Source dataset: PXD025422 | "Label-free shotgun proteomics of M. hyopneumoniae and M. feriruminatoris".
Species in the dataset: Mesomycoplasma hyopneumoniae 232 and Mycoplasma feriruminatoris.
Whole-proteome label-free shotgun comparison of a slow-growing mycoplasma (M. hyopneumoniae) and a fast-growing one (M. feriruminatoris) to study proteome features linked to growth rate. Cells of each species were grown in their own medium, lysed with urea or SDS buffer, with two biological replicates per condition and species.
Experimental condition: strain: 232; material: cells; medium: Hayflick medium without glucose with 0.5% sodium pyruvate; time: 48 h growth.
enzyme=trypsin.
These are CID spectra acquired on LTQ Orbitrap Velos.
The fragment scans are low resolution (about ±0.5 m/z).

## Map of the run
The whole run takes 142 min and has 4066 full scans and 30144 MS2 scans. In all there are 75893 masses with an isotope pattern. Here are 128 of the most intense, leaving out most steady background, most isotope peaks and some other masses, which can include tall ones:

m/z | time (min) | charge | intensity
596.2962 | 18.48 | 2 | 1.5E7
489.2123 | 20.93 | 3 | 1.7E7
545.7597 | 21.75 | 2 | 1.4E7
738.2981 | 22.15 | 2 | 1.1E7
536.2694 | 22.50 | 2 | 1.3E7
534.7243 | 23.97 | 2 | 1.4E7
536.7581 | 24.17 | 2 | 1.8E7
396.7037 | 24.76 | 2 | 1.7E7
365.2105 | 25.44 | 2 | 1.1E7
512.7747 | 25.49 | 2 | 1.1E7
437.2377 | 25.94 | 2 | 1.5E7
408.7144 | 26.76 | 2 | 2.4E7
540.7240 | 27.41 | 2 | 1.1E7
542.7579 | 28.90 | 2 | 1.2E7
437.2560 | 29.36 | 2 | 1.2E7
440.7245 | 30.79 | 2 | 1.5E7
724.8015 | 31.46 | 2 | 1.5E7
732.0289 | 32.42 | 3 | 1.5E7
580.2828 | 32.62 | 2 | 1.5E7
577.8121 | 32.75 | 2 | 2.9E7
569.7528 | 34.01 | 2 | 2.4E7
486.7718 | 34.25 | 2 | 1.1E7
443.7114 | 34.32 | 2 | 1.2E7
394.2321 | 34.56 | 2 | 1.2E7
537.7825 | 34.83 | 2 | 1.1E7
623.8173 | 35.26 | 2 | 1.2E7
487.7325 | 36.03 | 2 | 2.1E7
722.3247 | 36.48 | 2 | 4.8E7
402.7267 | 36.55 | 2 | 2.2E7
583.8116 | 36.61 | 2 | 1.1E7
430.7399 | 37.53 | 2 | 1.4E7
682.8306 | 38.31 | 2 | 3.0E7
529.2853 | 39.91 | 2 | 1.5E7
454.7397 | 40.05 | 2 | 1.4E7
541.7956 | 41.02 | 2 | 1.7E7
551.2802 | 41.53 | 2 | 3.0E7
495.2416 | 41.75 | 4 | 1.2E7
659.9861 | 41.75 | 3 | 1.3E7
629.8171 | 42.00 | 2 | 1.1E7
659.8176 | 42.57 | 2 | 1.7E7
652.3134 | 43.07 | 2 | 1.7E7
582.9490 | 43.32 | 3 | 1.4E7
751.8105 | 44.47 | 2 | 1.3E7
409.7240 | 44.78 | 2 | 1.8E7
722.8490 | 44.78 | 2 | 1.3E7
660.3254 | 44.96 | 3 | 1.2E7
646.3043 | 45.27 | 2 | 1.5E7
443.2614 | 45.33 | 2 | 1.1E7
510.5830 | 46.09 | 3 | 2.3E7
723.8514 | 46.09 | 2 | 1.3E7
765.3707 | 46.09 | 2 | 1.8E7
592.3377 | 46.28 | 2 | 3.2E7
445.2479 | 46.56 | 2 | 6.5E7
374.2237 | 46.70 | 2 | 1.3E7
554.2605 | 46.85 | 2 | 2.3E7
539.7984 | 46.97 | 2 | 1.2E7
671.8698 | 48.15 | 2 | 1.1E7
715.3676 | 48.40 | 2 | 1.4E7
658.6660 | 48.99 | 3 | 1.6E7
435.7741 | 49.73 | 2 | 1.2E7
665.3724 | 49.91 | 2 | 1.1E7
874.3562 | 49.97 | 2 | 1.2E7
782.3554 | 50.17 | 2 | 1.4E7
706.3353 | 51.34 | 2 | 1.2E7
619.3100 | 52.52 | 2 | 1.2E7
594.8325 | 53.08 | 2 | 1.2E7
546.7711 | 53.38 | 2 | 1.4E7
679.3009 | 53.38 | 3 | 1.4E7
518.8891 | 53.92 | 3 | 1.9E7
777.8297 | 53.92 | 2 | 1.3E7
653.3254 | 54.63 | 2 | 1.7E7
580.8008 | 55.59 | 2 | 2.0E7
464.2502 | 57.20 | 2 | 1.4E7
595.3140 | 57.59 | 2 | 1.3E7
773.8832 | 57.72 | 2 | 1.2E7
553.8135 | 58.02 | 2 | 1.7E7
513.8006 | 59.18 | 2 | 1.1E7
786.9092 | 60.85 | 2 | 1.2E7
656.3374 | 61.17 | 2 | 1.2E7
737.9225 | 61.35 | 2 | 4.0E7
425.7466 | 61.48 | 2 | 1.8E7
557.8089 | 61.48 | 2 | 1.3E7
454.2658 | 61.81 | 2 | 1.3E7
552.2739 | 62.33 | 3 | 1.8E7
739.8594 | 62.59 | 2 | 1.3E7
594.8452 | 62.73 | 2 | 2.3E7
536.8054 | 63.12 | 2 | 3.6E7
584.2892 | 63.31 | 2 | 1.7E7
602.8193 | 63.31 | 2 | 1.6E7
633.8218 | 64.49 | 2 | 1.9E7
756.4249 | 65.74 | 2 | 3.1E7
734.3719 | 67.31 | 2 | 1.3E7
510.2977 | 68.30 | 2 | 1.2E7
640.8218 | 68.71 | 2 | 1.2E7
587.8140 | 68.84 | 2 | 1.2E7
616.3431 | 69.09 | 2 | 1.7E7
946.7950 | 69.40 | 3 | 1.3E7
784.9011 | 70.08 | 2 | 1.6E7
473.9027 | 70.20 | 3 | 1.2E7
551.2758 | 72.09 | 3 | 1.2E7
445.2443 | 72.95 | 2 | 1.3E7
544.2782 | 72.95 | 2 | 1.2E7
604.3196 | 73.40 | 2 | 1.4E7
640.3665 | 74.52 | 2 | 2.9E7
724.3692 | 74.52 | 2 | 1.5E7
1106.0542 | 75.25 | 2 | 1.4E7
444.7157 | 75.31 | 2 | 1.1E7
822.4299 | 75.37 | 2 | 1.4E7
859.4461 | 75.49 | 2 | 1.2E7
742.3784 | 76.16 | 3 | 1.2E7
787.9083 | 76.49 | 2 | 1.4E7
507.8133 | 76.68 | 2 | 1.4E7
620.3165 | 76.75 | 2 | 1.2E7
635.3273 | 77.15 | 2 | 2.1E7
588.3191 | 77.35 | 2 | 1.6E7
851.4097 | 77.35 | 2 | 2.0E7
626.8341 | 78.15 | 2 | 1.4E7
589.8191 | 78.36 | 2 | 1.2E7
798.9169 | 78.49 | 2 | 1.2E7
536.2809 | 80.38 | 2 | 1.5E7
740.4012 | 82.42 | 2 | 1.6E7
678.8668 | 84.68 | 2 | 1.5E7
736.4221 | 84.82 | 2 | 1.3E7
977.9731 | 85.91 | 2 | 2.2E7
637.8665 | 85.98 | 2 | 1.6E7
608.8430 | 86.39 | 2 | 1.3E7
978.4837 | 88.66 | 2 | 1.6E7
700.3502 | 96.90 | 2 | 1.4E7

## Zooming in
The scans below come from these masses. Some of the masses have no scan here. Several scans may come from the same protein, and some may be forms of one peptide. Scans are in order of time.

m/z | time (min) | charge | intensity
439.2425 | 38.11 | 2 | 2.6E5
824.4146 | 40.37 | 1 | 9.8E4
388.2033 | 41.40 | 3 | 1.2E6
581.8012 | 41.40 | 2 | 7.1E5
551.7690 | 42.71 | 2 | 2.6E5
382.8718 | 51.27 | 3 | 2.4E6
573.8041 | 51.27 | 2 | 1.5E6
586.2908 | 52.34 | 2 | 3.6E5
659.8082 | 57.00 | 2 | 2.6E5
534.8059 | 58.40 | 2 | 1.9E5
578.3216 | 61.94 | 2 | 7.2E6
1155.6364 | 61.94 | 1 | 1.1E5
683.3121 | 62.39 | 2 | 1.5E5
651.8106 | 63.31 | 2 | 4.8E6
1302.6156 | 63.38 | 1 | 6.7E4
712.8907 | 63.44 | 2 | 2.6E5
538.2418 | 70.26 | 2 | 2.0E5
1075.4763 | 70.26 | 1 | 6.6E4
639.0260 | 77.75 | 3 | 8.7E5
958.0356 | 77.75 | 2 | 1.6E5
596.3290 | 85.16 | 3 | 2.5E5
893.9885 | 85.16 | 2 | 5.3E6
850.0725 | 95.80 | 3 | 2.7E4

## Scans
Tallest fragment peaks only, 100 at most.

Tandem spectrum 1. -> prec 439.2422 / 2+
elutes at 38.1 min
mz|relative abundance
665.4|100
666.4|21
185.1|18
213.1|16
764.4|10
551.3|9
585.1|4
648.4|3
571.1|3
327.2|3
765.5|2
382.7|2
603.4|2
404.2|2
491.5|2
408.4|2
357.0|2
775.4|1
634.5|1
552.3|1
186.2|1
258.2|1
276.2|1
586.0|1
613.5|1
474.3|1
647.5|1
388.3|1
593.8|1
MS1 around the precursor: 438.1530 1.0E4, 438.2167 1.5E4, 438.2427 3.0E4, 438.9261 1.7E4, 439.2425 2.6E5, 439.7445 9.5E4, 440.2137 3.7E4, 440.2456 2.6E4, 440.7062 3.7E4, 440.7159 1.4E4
Peptide call: IVNFQEK, probability 0.99
Fragment annotation: 185.1 a2 | 213.1 b2 | 327.2 b3 | 474.3 b4 | 551.3 y4 | 552.3 y4 isotope | 648.4 y5-17 | 665.4 y5 | 666.4 y5 isotope | 764.4 y6 | 765.5 y6 isotope

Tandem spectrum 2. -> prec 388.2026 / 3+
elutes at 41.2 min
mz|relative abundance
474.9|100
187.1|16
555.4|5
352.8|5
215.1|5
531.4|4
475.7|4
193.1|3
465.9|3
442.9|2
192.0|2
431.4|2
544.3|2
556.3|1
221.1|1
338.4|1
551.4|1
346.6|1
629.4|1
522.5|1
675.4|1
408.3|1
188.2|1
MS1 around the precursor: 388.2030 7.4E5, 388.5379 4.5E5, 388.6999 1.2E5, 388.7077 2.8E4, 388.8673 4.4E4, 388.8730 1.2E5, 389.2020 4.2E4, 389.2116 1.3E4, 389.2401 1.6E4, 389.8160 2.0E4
Peptide call: TISSVMIM[Oxidation]HK, probability 0.90; alternatively TISSVM[Oxidation]IMHK, probability 0.10
The doubt is over which residue is modified.
Fragment annotation for the first candidate: 187.1 a2 | 215.1 b2 | 465.9 y8-18^2+ | 474.9 y8^2+ | 531.4 y9^2+

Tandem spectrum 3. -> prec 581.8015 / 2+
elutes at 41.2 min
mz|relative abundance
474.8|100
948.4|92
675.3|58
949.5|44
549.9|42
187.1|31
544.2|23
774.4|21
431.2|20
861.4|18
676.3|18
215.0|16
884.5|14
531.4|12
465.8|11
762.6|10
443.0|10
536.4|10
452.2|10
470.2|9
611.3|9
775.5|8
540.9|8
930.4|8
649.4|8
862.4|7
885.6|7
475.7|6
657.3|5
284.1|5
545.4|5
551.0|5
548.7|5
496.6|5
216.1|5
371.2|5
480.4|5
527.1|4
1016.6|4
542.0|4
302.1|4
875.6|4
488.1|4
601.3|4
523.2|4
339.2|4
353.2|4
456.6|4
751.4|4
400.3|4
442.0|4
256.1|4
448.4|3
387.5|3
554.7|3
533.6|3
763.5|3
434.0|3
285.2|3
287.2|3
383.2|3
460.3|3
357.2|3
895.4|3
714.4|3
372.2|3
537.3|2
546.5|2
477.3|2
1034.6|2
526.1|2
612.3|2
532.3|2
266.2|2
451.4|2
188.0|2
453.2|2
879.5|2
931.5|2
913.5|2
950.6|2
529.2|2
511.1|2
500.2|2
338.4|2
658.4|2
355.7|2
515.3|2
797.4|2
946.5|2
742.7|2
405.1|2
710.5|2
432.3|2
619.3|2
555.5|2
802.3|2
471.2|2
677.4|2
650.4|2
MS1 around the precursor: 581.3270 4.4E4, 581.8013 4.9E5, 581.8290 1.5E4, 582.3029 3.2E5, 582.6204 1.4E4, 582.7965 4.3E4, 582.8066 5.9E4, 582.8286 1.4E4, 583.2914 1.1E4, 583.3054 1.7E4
The same neutral mass as scan 2, in a different charge state and at about the same time. Recurring here: that scan's b2, y8^2+ and y9^2+.
Peptide call: TISSVMIM[Oxidation]HK, probability 0.99
Fragment annotation: 187.1 a2 | 215.0 b2 | 266.2 y2-18 | 302.1 b3 | 371.2 b4-18 | 431.2 y3 or y7^2+ | 460.3 a5 | 465.8 y8-18^2+ | 470.2 b5-18 | 471.2 b5-18 isotope | 474.8 y8^2+ | 531.4 y9^2+ | 544.2 y4 | 545.4 y4 isotope | 601.3 b6-18 | 619.3 b6 | 675.3 y5 | 676.3 y5 isotope | 714.4 b7-18 | 774.4 y6 | 775.5 y6 isotope | 861.4 y7 | 862.4 y7 isotope | 879.5 b8 | 930.4 y8-18 | 948.4 y8 | 949.5 y8 isotope | 1016.6 b9

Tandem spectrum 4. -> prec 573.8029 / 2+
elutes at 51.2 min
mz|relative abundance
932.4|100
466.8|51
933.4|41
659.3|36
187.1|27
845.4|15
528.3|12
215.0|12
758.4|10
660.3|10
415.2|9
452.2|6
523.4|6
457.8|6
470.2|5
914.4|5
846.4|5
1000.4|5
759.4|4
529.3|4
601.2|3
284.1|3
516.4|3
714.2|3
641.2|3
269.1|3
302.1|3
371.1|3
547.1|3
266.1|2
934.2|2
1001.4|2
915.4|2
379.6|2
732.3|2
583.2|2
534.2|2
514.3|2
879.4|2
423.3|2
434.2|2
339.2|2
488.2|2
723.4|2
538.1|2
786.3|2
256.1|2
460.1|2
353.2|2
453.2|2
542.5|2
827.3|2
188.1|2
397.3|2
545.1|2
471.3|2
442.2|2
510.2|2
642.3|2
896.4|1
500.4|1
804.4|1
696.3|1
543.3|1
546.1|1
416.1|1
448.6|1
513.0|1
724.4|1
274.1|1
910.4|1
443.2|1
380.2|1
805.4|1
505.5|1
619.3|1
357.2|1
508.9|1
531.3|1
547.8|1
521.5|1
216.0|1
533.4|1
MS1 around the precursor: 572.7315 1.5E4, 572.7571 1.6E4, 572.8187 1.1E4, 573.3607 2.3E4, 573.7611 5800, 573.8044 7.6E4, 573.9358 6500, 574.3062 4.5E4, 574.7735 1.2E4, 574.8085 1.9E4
Against scan 2, the neutral mass is about 15.99 Da lighter. Shared peaks include that scan's b2. Shifted by that mass, divided by the ion's charge: that scan's y8^2+ to 466.8, y9^2+ to 523.4.
Peptide call: TISSVMIMHK, probability 0.99
Fragment annotation: 187.1 a2 | 215.0 b2 | 266.1 y2-18 | 302.1 b3 | 371.1 b4-18 | 379.6 y6^2+ | 415.2 y3 | 416.1 y3 isotope | 466.8 y8^2+ | 470.2 b5-18 | 471.3 b5-18 isotope | 523.4 y9^2+ | 528.3 y4 | 529.3 y4 isotope | 601.2 b6-18 | 659.3 y5 | 660.3 y5 isotope | 732.3 b7 | 758.4 y6 | 759.4 y6 isotope | 845.4 y7 | 914.4 y8-18 | 932.4 y8 | 933.4 y8 isotope | 1000.4 b9 | 1001.4 b9 isotope

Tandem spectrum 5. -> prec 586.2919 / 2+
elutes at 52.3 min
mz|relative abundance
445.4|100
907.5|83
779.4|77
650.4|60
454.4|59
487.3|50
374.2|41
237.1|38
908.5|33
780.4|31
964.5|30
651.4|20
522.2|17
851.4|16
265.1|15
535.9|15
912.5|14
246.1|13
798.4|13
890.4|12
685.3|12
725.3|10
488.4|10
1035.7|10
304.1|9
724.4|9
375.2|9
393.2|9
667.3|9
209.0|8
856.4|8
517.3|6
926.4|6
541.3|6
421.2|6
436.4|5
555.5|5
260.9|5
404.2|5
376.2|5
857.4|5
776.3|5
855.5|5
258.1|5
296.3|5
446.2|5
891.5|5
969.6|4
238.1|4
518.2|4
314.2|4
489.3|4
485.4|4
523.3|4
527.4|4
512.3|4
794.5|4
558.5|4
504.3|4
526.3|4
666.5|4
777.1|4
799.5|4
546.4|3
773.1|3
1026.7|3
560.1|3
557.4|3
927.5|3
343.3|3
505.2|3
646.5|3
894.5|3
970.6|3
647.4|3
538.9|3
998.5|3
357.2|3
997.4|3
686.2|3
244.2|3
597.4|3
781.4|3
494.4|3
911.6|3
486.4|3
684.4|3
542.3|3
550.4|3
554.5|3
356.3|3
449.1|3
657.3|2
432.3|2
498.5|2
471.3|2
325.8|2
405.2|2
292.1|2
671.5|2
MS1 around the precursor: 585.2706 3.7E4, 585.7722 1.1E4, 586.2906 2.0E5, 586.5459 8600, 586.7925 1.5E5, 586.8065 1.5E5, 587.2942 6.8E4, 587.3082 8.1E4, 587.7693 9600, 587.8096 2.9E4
Peptide call: TYQEYLQAR, probability 0.99
Fragment annotation: 237.1 a2 | 246.1 y2 | 265.1 b2 | 357.2 y3-17 | 374.2 y3 | 393.2 b3 | 454.4 y7^2+ | 487.3 y4 | 488.4 y4 isotope | 504.3 b4-18 | 522.2 b4 | 523.3 b4 isotope | 535.9 y8^2+ | 650.4 y5 | 651.4 y5 isotope | 667.3 b5-18 | 685.3 b5 | 686.2 b5 isotope | 779.4 y6 | 780.4 y6 isotope | 798.4 b6 | 799.5 b6 isotope | 890.4 y7-17 | 891.5 y7-17 isotope | 907.5 y7 | 908.5 y7 isotope | 926.4 b7 | 927.5 b7 isotope | 997.4 b8

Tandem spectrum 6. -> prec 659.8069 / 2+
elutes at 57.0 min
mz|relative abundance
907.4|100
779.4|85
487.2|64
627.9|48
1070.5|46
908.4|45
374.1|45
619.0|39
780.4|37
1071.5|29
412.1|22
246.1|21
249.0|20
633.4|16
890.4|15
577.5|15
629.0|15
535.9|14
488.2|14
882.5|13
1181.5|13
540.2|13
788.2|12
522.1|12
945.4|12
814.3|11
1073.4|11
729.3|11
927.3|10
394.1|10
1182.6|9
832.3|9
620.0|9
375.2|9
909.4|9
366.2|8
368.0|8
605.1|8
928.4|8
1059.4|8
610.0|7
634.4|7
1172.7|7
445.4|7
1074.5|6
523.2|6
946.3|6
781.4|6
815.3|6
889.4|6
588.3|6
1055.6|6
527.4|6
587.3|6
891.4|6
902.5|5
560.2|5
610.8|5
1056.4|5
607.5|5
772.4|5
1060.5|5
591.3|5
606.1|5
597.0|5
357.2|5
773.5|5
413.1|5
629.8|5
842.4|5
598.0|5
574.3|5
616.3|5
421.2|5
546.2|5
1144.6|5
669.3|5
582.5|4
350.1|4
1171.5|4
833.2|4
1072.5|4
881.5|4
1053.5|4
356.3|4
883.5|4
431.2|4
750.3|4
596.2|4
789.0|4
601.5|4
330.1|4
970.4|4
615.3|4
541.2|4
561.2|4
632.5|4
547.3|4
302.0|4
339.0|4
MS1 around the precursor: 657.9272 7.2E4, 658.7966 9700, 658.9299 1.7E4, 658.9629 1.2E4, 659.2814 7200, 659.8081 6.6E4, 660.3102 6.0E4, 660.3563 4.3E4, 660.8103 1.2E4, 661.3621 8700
Compared with scan 5, this peptide measures about 147.03 Da heavier. Recurring here: that scan's y2, y3, y4, y6, y7 and y8^2+. Shifted by that mass: that scan's b2 to 412.1 (b3 here), b3 to 540.2 (b4 here), b4 to 669.3 (b5 here), b5 to 832.3 (b6 here), b6 to 945.4 (b7 here).
Peptide call: M[Oxidation]TYQEYLQAR, probability 0.99
Fragment annotation: 246.1 y2 | 249.0 b2 | 356.3 y3-18 | 357.2 y3-17 | 374.1 y3 | 375.2 y3 isotope | 394.1 b3-18 | 412.1 b3 | 413.1 b3 isotope | 487.2 y4 | 488.2 y4 isotope | 522.1 b4-18 | 535.9 y8^2+ | 540.2 b4 | 541.2 b4 isotope | 577.5 y9-18^2+ | 633.4 y5-17 | 634.4 y5-17 isotope | 669.3 b5 | 779.4 y6 | 780.4 y6 isotope | 814.3 b6-18 | 832.3 b6 | 833.2 b6 isotope | 889.4 y7-18 | 890.4 y7-17 | 891.4 y7-17 isotope | 907.4 y7 | 908.4 y7 isotope | 927.3 b7-18 | 945.4 b7 | 946.3 b7 isotope | 1053.5 y8-17 | 1070.5 y8 | 1071.5 y8 isotope | 1073.4 b8 | 1074.5 b8 isotope | 1144.6 b9 | 1171.5 y9

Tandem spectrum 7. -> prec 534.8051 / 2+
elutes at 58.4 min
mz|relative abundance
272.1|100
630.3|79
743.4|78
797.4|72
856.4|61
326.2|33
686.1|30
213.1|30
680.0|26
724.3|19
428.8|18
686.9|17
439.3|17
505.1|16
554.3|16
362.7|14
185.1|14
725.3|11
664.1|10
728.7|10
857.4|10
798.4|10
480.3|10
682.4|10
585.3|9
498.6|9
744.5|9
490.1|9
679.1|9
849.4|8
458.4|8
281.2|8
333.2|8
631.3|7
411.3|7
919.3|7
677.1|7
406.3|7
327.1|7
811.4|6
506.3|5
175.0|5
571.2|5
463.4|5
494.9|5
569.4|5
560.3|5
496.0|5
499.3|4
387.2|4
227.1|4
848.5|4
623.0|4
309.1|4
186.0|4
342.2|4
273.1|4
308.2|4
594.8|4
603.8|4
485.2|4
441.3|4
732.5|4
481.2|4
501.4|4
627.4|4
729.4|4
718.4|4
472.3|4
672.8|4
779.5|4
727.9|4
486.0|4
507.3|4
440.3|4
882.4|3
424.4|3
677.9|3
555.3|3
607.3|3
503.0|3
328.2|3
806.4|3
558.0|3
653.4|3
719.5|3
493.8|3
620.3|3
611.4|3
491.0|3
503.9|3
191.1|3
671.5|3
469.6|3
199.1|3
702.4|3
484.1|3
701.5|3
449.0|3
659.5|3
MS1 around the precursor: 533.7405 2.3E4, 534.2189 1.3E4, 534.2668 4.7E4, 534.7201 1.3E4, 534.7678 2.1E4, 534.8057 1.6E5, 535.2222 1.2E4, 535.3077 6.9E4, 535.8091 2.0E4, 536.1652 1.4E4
Peptide call: VLIIDGADPR, probability 0.99
Fragment annotation: 175.0 y1 | 185.1 a2 | 213.1 b2 | 272.1 y2 | 308.2 b3-18 | 326.2 b3 | 387.2 y3 | 411.3 a4 | 428.8 y8^2+ | 439.3 b4 | 440.3 b4 isotope | 554.3 b5 | 555.3 b5 isotope | 611.4 b6 | 630.3 y6 | 631.3 y6 isotope | 682.4 b7 | 743.4 y7 | 744.5 y7 isotope | 797.4 b8 | 798.4 b8 isotope | 856.4 y8 | 857.4 y8 isotope

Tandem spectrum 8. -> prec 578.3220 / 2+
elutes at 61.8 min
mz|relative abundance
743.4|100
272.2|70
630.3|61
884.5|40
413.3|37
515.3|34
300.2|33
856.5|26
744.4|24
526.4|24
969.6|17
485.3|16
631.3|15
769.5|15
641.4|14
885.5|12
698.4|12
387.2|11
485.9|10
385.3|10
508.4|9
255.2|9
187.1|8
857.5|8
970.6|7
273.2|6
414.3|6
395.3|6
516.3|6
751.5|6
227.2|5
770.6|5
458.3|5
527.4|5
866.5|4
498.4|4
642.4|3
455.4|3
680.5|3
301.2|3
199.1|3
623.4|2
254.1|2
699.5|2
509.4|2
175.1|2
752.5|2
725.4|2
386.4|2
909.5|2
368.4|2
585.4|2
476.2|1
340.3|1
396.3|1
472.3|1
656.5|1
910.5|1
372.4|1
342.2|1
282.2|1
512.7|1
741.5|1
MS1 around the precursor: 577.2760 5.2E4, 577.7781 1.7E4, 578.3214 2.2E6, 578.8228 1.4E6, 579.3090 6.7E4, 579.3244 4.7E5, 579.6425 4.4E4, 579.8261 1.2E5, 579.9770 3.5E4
Against scan 7, this peptide measures about 87.03 Da heavier. Shared peaks include scan 7's y2, y3, y6, y7 and y8. Shifted by that mass: that scan's b2 to 300.2 (b3 here), b3 to 413.3 (b4 here), b4 to 526.4 (b5 here), b5 to 641.4 (b6 here), b6 to 698.4 (b7 here).
Peptide call: SVLIIDGADPR, probability 0.99
Fragment annotation: 187.1 b2 | 254.1 y2-18 | 255.2 y2-17 | 272.2 y2 | 300.2 b3 | 385.3 a4 | 387.2 y3 | 395.3 b4-18 | 396.3 b4-18 isotope | 413.3 b4 | 414.3 b4 isotope | 458.3 y4 | 485.3 y9^2+ | 498.4 a5 | 508.4 b5-18 | 509.4 b5-18 isotope | 515.3 y5 | 516.3 y5 isotope | 526.4 b5 | 527.4 b5 isotope | 623.4 b6-18 | 630.3 y6 | 631.3 y6 isotope | 641.4 b6 | 642.4 b6 isotope | 680.5 b7-18 | 698.4 b7 | 699.5 b7 isotope | 743.4 y7 | 744.4 y7 isotope | 751.5 b8-18 | 752.5 b8-18 isotope | 769.5 b8 | 770.6 b8 isotope | 856.5 y8 | 857.5 y8 isotope | 866.5 b9-18 | 884.5 b9 | 885.5 b9 isotope | 969.6 y9 | 970.6 y9 isotope

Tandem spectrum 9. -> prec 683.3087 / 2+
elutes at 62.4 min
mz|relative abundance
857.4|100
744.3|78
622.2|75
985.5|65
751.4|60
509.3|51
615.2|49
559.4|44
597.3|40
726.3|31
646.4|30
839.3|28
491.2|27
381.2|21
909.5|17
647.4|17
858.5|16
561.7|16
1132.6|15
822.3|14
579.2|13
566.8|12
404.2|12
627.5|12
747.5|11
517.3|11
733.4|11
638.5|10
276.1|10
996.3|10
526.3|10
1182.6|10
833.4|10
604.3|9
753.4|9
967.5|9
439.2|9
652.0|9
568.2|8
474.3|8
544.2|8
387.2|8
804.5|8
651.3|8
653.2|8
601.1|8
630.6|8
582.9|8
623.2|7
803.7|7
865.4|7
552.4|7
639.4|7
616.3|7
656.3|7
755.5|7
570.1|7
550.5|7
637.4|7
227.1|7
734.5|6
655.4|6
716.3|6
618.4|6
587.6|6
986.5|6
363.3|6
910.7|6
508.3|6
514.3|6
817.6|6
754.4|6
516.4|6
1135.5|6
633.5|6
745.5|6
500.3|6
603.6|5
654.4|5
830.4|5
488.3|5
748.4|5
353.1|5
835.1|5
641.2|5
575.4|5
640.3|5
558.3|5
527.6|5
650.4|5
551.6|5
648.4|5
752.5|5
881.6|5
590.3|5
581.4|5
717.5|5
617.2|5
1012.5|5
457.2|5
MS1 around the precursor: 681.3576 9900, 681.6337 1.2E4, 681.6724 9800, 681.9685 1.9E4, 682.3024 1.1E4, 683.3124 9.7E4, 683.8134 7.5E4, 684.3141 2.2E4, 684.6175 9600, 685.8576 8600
Peptide call: ETPESAEIQFQS, probability 0.99
Fragment annotation: 363.3 y3-18 | 381.2 y3 | 439.2 b4-18 | 457.2 b4 | 491.2 y4-18 | 509.3 y4 | 526.3 b5-18 | 544.2 b5 | 597.3 b6-18 | 604.3 y5-18 | 615.2 b6 | 616.3 b6 isotope | 622.2 y5 | 623.2 y5 isotope | 716.3 a7 | 726.3 b7-18 | 733.4 y6-18 | 734.5 y6-18 isotope | 744.3 b7 | 745.5 b7 isotope | 751.4 y6 | 752.5 y6 isotope | 804.5 y7-18 | 822.3 y7 | 839.3 b8-18 | 857.4 b8 | 858.5 b8 isotope | 909.5 y8 | 910.7 y8 isotope | 967.5 b9-18 | 985.5 b9 | 986.5 b9 isotope | 1132.6 b10 | 1135.5 y10

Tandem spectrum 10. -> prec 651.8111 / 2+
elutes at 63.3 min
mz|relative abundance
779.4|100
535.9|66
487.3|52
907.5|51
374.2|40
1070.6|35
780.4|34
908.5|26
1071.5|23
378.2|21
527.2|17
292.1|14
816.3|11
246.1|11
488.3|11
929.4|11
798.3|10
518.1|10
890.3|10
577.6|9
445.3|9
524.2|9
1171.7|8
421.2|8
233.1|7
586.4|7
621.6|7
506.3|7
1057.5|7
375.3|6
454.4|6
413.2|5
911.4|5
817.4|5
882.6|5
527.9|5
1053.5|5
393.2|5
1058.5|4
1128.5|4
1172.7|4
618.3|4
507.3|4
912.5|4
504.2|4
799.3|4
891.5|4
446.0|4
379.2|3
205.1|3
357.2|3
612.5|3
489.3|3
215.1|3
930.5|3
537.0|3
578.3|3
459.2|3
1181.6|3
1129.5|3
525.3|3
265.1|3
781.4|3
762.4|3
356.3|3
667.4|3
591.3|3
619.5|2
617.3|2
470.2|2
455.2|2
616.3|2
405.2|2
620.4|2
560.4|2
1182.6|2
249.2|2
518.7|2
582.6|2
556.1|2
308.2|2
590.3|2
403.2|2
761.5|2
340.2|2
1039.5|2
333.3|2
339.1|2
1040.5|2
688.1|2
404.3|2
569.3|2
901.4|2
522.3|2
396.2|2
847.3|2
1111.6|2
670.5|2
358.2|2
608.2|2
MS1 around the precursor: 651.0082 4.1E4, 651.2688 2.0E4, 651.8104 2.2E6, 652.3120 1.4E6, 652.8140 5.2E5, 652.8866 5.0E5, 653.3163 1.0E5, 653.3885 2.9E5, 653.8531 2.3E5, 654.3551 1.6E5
Compared with scan 6, this peptide measures about 15.99 Da lighter. Shared peaks include that scan's y2, y3, y4, y6, y7, y8, y8^2+ and y9. Shifted by that mass: scan 6's b2 to 233.1, b3 to 396.2, b4 to 524.2, b6 to 816.3, b7 to 929.4.
Peptide call: MTYQEYLQAR, probability 0.98
Fragment annotation: 205.1 a2 | 215.1 b2-18 | 233.1 b2 | 246.1 y2 | 357.2 y3-17 | 374.2 y3 | 375.3 y3 isotope | 378.2 b3-18 | 396.2 b3 | 445.3 y7-18^2+ | 487.3 y4 | 488.3 y4 isotope | 506.3 b4-18 | 524.2 b4 | 525.3 b4 isotope | 535.9 y8^2+ | 762.4 y6-17 | 779.4 y6 | 780.4 y6 isotope | 798.3 b6-18 | 816.3 b6 | 817.4 b6 isotope | 907.5 y7 | 908.5 y7 isotope | 911.4 b7-18 | 929.4 b7 | 930.5 b7 isotope | 1039.5 b8-18 | 1053.5 y8-17 | 1057.5 b8 | 1058.5 b8 isotope | 1070.6 y8 | 1071.5 y8 isotope | 1128.5 b9 | 1129.5 b9 isotope | 1171.7 y9 | 1172.7 y9 isotope

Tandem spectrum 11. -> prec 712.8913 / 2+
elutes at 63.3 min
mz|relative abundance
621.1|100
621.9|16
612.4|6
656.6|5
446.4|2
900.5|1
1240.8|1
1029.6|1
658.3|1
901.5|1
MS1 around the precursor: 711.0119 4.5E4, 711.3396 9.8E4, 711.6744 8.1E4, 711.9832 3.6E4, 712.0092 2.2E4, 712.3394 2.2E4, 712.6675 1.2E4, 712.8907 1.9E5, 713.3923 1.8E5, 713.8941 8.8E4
Peptide call: IAPNENQLVDIAK, probability 0.99
Fragment annotation: 446.4 y4 | 621.1 y11^2+ | 656.6 y12^2+ | 900.5 y8 | 1029.6 y9

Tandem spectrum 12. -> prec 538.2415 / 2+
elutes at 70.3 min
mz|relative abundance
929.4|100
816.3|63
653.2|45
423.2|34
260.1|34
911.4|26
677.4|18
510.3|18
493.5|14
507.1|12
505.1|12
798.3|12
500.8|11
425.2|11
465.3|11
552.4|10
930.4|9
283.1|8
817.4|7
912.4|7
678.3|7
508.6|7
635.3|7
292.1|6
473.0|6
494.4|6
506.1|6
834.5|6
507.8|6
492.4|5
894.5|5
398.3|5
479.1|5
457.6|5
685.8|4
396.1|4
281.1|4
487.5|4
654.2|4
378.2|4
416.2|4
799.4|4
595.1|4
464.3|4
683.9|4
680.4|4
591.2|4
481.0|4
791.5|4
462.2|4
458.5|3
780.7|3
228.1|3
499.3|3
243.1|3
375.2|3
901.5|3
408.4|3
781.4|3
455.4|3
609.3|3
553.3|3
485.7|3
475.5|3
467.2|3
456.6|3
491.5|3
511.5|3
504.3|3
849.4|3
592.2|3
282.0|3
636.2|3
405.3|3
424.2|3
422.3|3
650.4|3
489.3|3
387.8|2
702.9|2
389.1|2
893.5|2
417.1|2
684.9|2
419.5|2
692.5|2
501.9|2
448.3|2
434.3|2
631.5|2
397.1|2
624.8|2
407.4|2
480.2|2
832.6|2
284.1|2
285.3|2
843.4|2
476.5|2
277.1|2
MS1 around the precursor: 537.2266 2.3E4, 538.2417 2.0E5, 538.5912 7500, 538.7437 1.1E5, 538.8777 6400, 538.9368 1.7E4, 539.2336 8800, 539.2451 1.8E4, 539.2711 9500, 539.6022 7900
Against scan 10, the neutral mass is about 227.14 Da lighter. Shared peaks include scan 10's b3, b6 and b7. Shifted by that mass: scan 10's y4 to 260.1 (y2 here), y6 to 552.4 (y4 here), y7 to 680.4 (y5 here), y8 to 843.4 (y6 here).
Peptide call: MTYQEYLQ, probability 0.99
Fragment annotation: 243.1 y2-17 | 260.1 y2 | 378.2 b3-18 | 396.1 b3 | 423.2 y3 | 424.2 y3 isotope | 507.1 b4-17 | 552.4 y4 | 553.3 y4 isotope | 653.2 b5 | 654.2 b5 isotope | 680.4 y5 | 798.3 b6-18 | 799.4 b6-18 isotope | 816.3 b6 | 817.4 b6 isotope | 843.4 y6 | 911.4 b7-18 | 929.4 b7 | 930.4 b7 isotope

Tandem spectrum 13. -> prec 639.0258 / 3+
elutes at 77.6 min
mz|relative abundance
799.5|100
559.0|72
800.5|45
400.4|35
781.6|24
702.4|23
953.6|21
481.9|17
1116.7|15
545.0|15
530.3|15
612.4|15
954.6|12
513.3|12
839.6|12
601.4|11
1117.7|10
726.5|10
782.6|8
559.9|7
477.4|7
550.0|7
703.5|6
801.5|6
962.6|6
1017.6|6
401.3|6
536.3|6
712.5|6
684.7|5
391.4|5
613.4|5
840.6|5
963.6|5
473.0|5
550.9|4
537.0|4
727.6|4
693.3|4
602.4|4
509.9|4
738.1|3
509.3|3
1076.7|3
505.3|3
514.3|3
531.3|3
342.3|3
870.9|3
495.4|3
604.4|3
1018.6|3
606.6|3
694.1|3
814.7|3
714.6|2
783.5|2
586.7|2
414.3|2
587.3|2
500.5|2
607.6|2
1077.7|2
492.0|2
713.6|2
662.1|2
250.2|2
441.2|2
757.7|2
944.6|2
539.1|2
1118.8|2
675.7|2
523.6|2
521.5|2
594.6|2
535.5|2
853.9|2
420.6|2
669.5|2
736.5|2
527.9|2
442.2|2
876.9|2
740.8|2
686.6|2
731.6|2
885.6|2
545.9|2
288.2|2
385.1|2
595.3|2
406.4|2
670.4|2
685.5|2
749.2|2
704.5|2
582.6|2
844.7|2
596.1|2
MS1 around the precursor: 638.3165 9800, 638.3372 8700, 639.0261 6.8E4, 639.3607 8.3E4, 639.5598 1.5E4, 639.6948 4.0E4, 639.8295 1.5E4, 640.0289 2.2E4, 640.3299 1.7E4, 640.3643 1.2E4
Peptide call: KVDAVVGGLNYPTAEILR, probability 0.99
Fragment annotation: 400.4 y7^2+ | 414.3 b4 | 477.4 b10^2+ | 481.9 y8^2+ | 513.3 b5 | 514.3 b5 isotope | 530.3 y4 | 531.3 y4 isotope | 559.0 b11^2+ | 601.4 y5 | 602.4 y5 isotope | 612.4 b6 | 613.4 b6 isotope | 702.4 y6 | 703.5 y6 isotope | 726.5 b8 | 727.6 b8 isotope | 799.5 y7 | 800.5 y7 isotope | 814.7 b16^2+ | 839.6 b9 | 840.6 b9 isotope | 944.6 y8-18 | 953.6 b10 | 954.6 b10 isotope | 962.6 y8 | 963.6 y8 isotope | 1076.7 y9 | 1077.7 y9 isotope | 1116.7 b11 | 1117.7 b11 isotope

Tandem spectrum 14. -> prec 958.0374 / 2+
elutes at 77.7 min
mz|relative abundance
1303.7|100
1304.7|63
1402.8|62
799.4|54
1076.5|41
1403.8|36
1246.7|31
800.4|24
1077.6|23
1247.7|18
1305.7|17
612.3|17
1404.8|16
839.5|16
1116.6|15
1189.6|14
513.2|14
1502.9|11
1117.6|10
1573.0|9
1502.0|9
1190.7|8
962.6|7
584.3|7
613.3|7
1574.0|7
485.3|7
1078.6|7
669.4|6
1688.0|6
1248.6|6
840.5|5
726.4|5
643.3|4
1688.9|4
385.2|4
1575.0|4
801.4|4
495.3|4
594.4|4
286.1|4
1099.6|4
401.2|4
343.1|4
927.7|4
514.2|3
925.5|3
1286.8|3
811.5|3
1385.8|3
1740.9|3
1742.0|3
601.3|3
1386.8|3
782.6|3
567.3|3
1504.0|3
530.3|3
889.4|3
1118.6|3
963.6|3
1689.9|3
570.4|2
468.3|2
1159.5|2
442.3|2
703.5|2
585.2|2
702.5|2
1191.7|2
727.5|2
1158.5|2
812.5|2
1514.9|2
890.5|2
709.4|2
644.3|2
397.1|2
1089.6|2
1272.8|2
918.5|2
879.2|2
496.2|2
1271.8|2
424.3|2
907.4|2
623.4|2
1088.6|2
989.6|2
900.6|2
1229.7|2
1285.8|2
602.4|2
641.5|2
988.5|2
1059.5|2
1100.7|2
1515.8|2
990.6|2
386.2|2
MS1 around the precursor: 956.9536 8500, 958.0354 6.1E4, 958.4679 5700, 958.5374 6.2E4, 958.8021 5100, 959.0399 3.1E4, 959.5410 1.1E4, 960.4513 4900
Same neutral mass as scan 13, in a different charge state and at about the same time. Recurring here: that scan's b9, b11, y4, y5, y6, y7, y8 and y9.
Peptide call: KVDAVVGGLNYPTAEILR, probability 0.99
Fragment annotation: 343.1 b3 | 397.1 b4-17 | 401.2 y3 | 485.3 a5 | 495.3 b5-18 | 513.2 b5 | 514.2 b5 isotope | 530.3 y4 | 594.4 b6-18 | 601.3 y5 | 612.3 b6 | 613.3 b6 isotope | 669.4 b7 | 702.5 y6 | 709.4 b8-17 | 726.4 b8 | 727.5 b8 isotope | 799.4 y7 | 800.4 y7 isotope | 811.5 a9 | 839.5 b9 | 840.5 b9 isotope | 925.5 a10 | 962.6 y8 | 963.6 y8 isotope | 1076.5 y9 | 1077.6 y9 isotope | 1099.6 b11-17 | 1100.7 b11-17 isotope | 1116.6 b11 | 1117.6 b11 isotope | 1189.6 y10 | 1190.7 y10 isotope | 1246.7 y11 | 1247.7 y11 isotope | 1303.7 y12 | 1304.7 y12 isotope | 1402.8 y13 | 1403.8 y13 isotope | 1502.0 y14 | 1514.9 b15 | 1515.8 b15 isotope | 1573.0 y15 | 1574.0 y15 isotope | 1688.0 y16 | 1688.9 y16 isotope | 1740.9 b17 | 1742.0 b17 isotope

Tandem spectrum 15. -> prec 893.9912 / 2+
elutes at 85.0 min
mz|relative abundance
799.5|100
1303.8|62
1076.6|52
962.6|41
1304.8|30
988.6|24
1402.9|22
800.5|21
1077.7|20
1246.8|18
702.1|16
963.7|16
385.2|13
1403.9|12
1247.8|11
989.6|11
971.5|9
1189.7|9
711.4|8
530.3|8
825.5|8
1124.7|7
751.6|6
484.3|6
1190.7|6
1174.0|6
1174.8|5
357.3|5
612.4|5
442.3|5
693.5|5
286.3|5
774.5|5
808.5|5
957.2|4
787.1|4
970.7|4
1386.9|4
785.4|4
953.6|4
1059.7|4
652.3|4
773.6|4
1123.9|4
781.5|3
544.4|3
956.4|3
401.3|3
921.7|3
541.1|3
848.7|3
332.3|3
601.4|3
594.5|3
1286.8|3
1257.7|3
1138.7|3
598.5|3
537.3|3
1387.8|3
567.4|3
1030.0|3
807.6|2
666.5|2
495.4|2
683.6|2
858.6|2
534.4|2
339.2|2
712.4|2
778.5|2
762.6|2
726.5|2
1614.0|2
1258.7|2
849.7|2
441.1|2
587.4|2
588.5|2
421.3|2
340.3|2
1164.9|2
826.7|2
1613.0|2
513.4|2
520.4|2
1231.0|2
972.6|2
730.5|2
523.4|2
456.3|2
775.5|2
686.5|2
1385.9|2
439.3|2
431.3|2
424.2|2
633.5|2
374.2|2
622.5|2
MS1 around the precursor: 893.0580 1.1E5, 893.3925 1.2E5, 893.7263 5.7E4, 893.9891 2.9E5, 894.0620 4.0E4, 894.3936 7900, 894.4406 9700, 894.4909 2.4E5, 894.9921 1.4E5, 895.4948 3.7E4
Compared with scan 13, this peptide measures about 128.09 Da lighter. Recurring here: scan 13's y4, y5, y7, y8 and y9. Moved by the same mass: that scan's b4 to 286.3 (b3 here), b5 to 385.2 (b4 here), b6 to 484.3 (b5 here), b8 to 598.5 (b7 here), b9 to 711.4 (b8 here).
Peptide call: VDAVVGGLNYPTAEILR, probability 0.99
Fragment annotation: 286.3 b3 | 357.3 a4 | 385.2 b4 | 401.3 y3 | 456.3 a5 | 484.3 b5 | 523.4 b6-18 | 530.3 y4 | 598.5 b7 | 601.4 y5 | 702.1 y13^2+ | 711.4 b8 | 712.4 b8 isotope | 781.5 y7-18 | 787.1 y15^2+ | 799.5 y7 | 800.5 y7 isotope | 808.5 b9-17 | 825.5 b9 | 826.7 b9 isotope | 962.6 y8 | 963.7 y8 isotope | 971.5 b10-17 | 972.6 b10-17 isotope | 988.6 b10 | 989.6 b10 isotope | 1076.6 y9 | 1077.7 y9 isotope | 1189.7 y10 | 1190.7 y10 isotope | 1246.8 y11 | 1247.8 y11 isotope | 1257.7 b13 | 1258.7 b13 isotope | 1303.8 y12 | 1304.8 y12 isotope | 1386.9 b14 | 1387.8 b14 isotope | 1402.9 y13 | 1403.9 y13 isotope | 1613.0 b16 | 1614.0 b16 isotope

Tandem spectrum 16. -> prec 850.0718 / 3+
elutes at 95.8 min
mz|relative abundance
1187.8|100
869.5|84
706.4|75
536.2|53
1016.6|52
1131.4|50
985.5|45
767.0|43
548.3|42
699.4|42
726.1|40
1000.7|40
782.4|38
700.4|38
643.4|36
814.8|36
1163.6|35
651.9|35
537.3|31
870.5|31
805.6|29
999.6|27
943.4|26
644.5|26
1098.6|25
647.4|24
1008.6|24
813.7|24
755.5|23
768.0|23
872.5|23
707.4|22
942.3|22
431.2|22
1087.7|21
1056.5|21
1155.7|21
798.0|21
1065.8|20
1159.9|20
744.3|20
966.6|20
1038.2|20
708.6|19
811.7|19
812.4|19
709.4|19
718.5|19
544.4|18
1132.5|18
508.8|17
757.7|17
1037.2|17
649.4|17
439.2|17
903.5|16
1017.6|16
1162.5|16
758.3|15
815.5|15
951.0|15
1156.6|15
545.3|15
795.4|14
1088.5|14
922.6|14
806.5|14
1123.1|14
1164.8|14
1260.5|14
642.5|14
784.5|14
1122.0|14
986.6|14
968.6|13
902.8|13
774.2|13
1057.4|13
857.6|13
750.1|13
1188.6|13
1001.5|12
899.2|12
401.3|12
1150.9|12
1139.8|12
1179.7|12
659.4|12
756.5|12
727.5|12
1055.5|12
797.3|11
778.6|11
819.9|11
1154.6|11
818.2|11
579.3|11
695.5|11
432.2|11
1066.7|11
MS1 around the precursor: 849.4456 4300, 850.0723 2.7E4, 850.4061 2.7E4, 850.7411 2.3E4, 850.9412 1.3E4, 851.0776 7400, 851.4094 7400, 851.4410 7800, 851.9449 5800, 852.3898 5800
Peptide call: ETPESAEIQFQSNAFYGTM[Oxidation]LLR, probability 0.99
Fragment annotation: 401.3 y3 | 439.2 b4-18 | 544.4 y9^2+ or b5 | 548.3 y4 | 649.4 y5 | 706.4 y6 | 707.4 y6 isotope | 744.3 b7 | 767.0 b14^2+ | 782.4 y13^2+ | 869.5 y7 | 870.5 y7 isotope | 985.5 b9 | 986.6 b9 isotope | 1016.6 y8 | 1017.6 y8 isotope | 1087.7 y9 | 1088.5 y9 isotope | 1131.4 b20^2+ | 1187.8 b21^2+ | 1260.5 b11

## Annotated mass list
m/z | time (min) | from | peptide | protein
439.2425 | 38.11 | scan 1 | IVNFQEK | pta
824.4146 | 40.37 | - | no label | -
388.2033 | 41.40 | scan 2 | TISSVMIM[Oxidation]HK (site uncertain) | pta
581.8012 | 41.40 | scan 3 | TISSVMIM[Oxidation]HK | pta
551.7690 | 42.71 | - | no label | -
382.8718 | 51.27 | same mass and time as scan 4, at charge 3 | TISSVMIMHK | pta
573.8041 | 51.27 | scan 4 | TISSVMIMHK | pta
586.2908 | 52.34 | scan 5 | TYQEYLQAR | pta
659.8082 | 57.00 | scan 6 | M[Oxidation]TYQEYLQAR | pta
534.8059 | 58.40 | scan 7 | VLIIDGADPR | pta
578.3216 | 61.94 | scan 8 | SVLIIDGADPR | pta
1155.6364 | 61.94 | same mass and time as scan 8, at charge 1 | SVLIIDGADPR | pta
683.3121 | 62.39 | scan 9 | ETPESAEIQFQS | pta
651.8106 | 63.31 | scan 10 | MTYQEYLQAR | pta
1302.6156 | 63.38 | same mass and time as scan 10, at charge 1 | MTYQEYLQAR | pta
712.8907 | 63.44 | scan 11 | IAPNENQLVDIAK | pta
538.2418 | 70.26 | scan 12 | MTYQEYLQ | pta
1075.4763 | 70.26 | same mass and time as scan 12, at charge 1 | MTYQEYLQ | pta
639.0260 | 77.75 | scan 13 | KVDAVVGGLNYPTAEILR | pta
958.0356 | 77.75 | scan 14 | KVDAVVGGLNYPTAEILR | pta
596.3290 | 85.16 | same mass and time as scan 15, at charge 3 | VDAVVGGLNYPTAEILR | pta
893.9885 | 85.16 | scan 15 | VDAVVGGLNYPTAEILR | pta
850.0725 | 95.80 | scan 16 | ETPESAEIQFQSNAFYGTM[Oxidation]LLR | pta

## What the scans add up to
- Scans 1, 2, 3, 4, 5, 6, 7, 8, 9, 10, 11, 12, 13, 14, 15 and 16: 12 peptides of Phosphate acetyltransferase (pta, Q600E9, Mesomycoplasma hyopneumoniae). These scans cover residues 1-10, 22-32, 65-71, 86-107, 110-127, 141-150 and 164-176 of its 317 residues.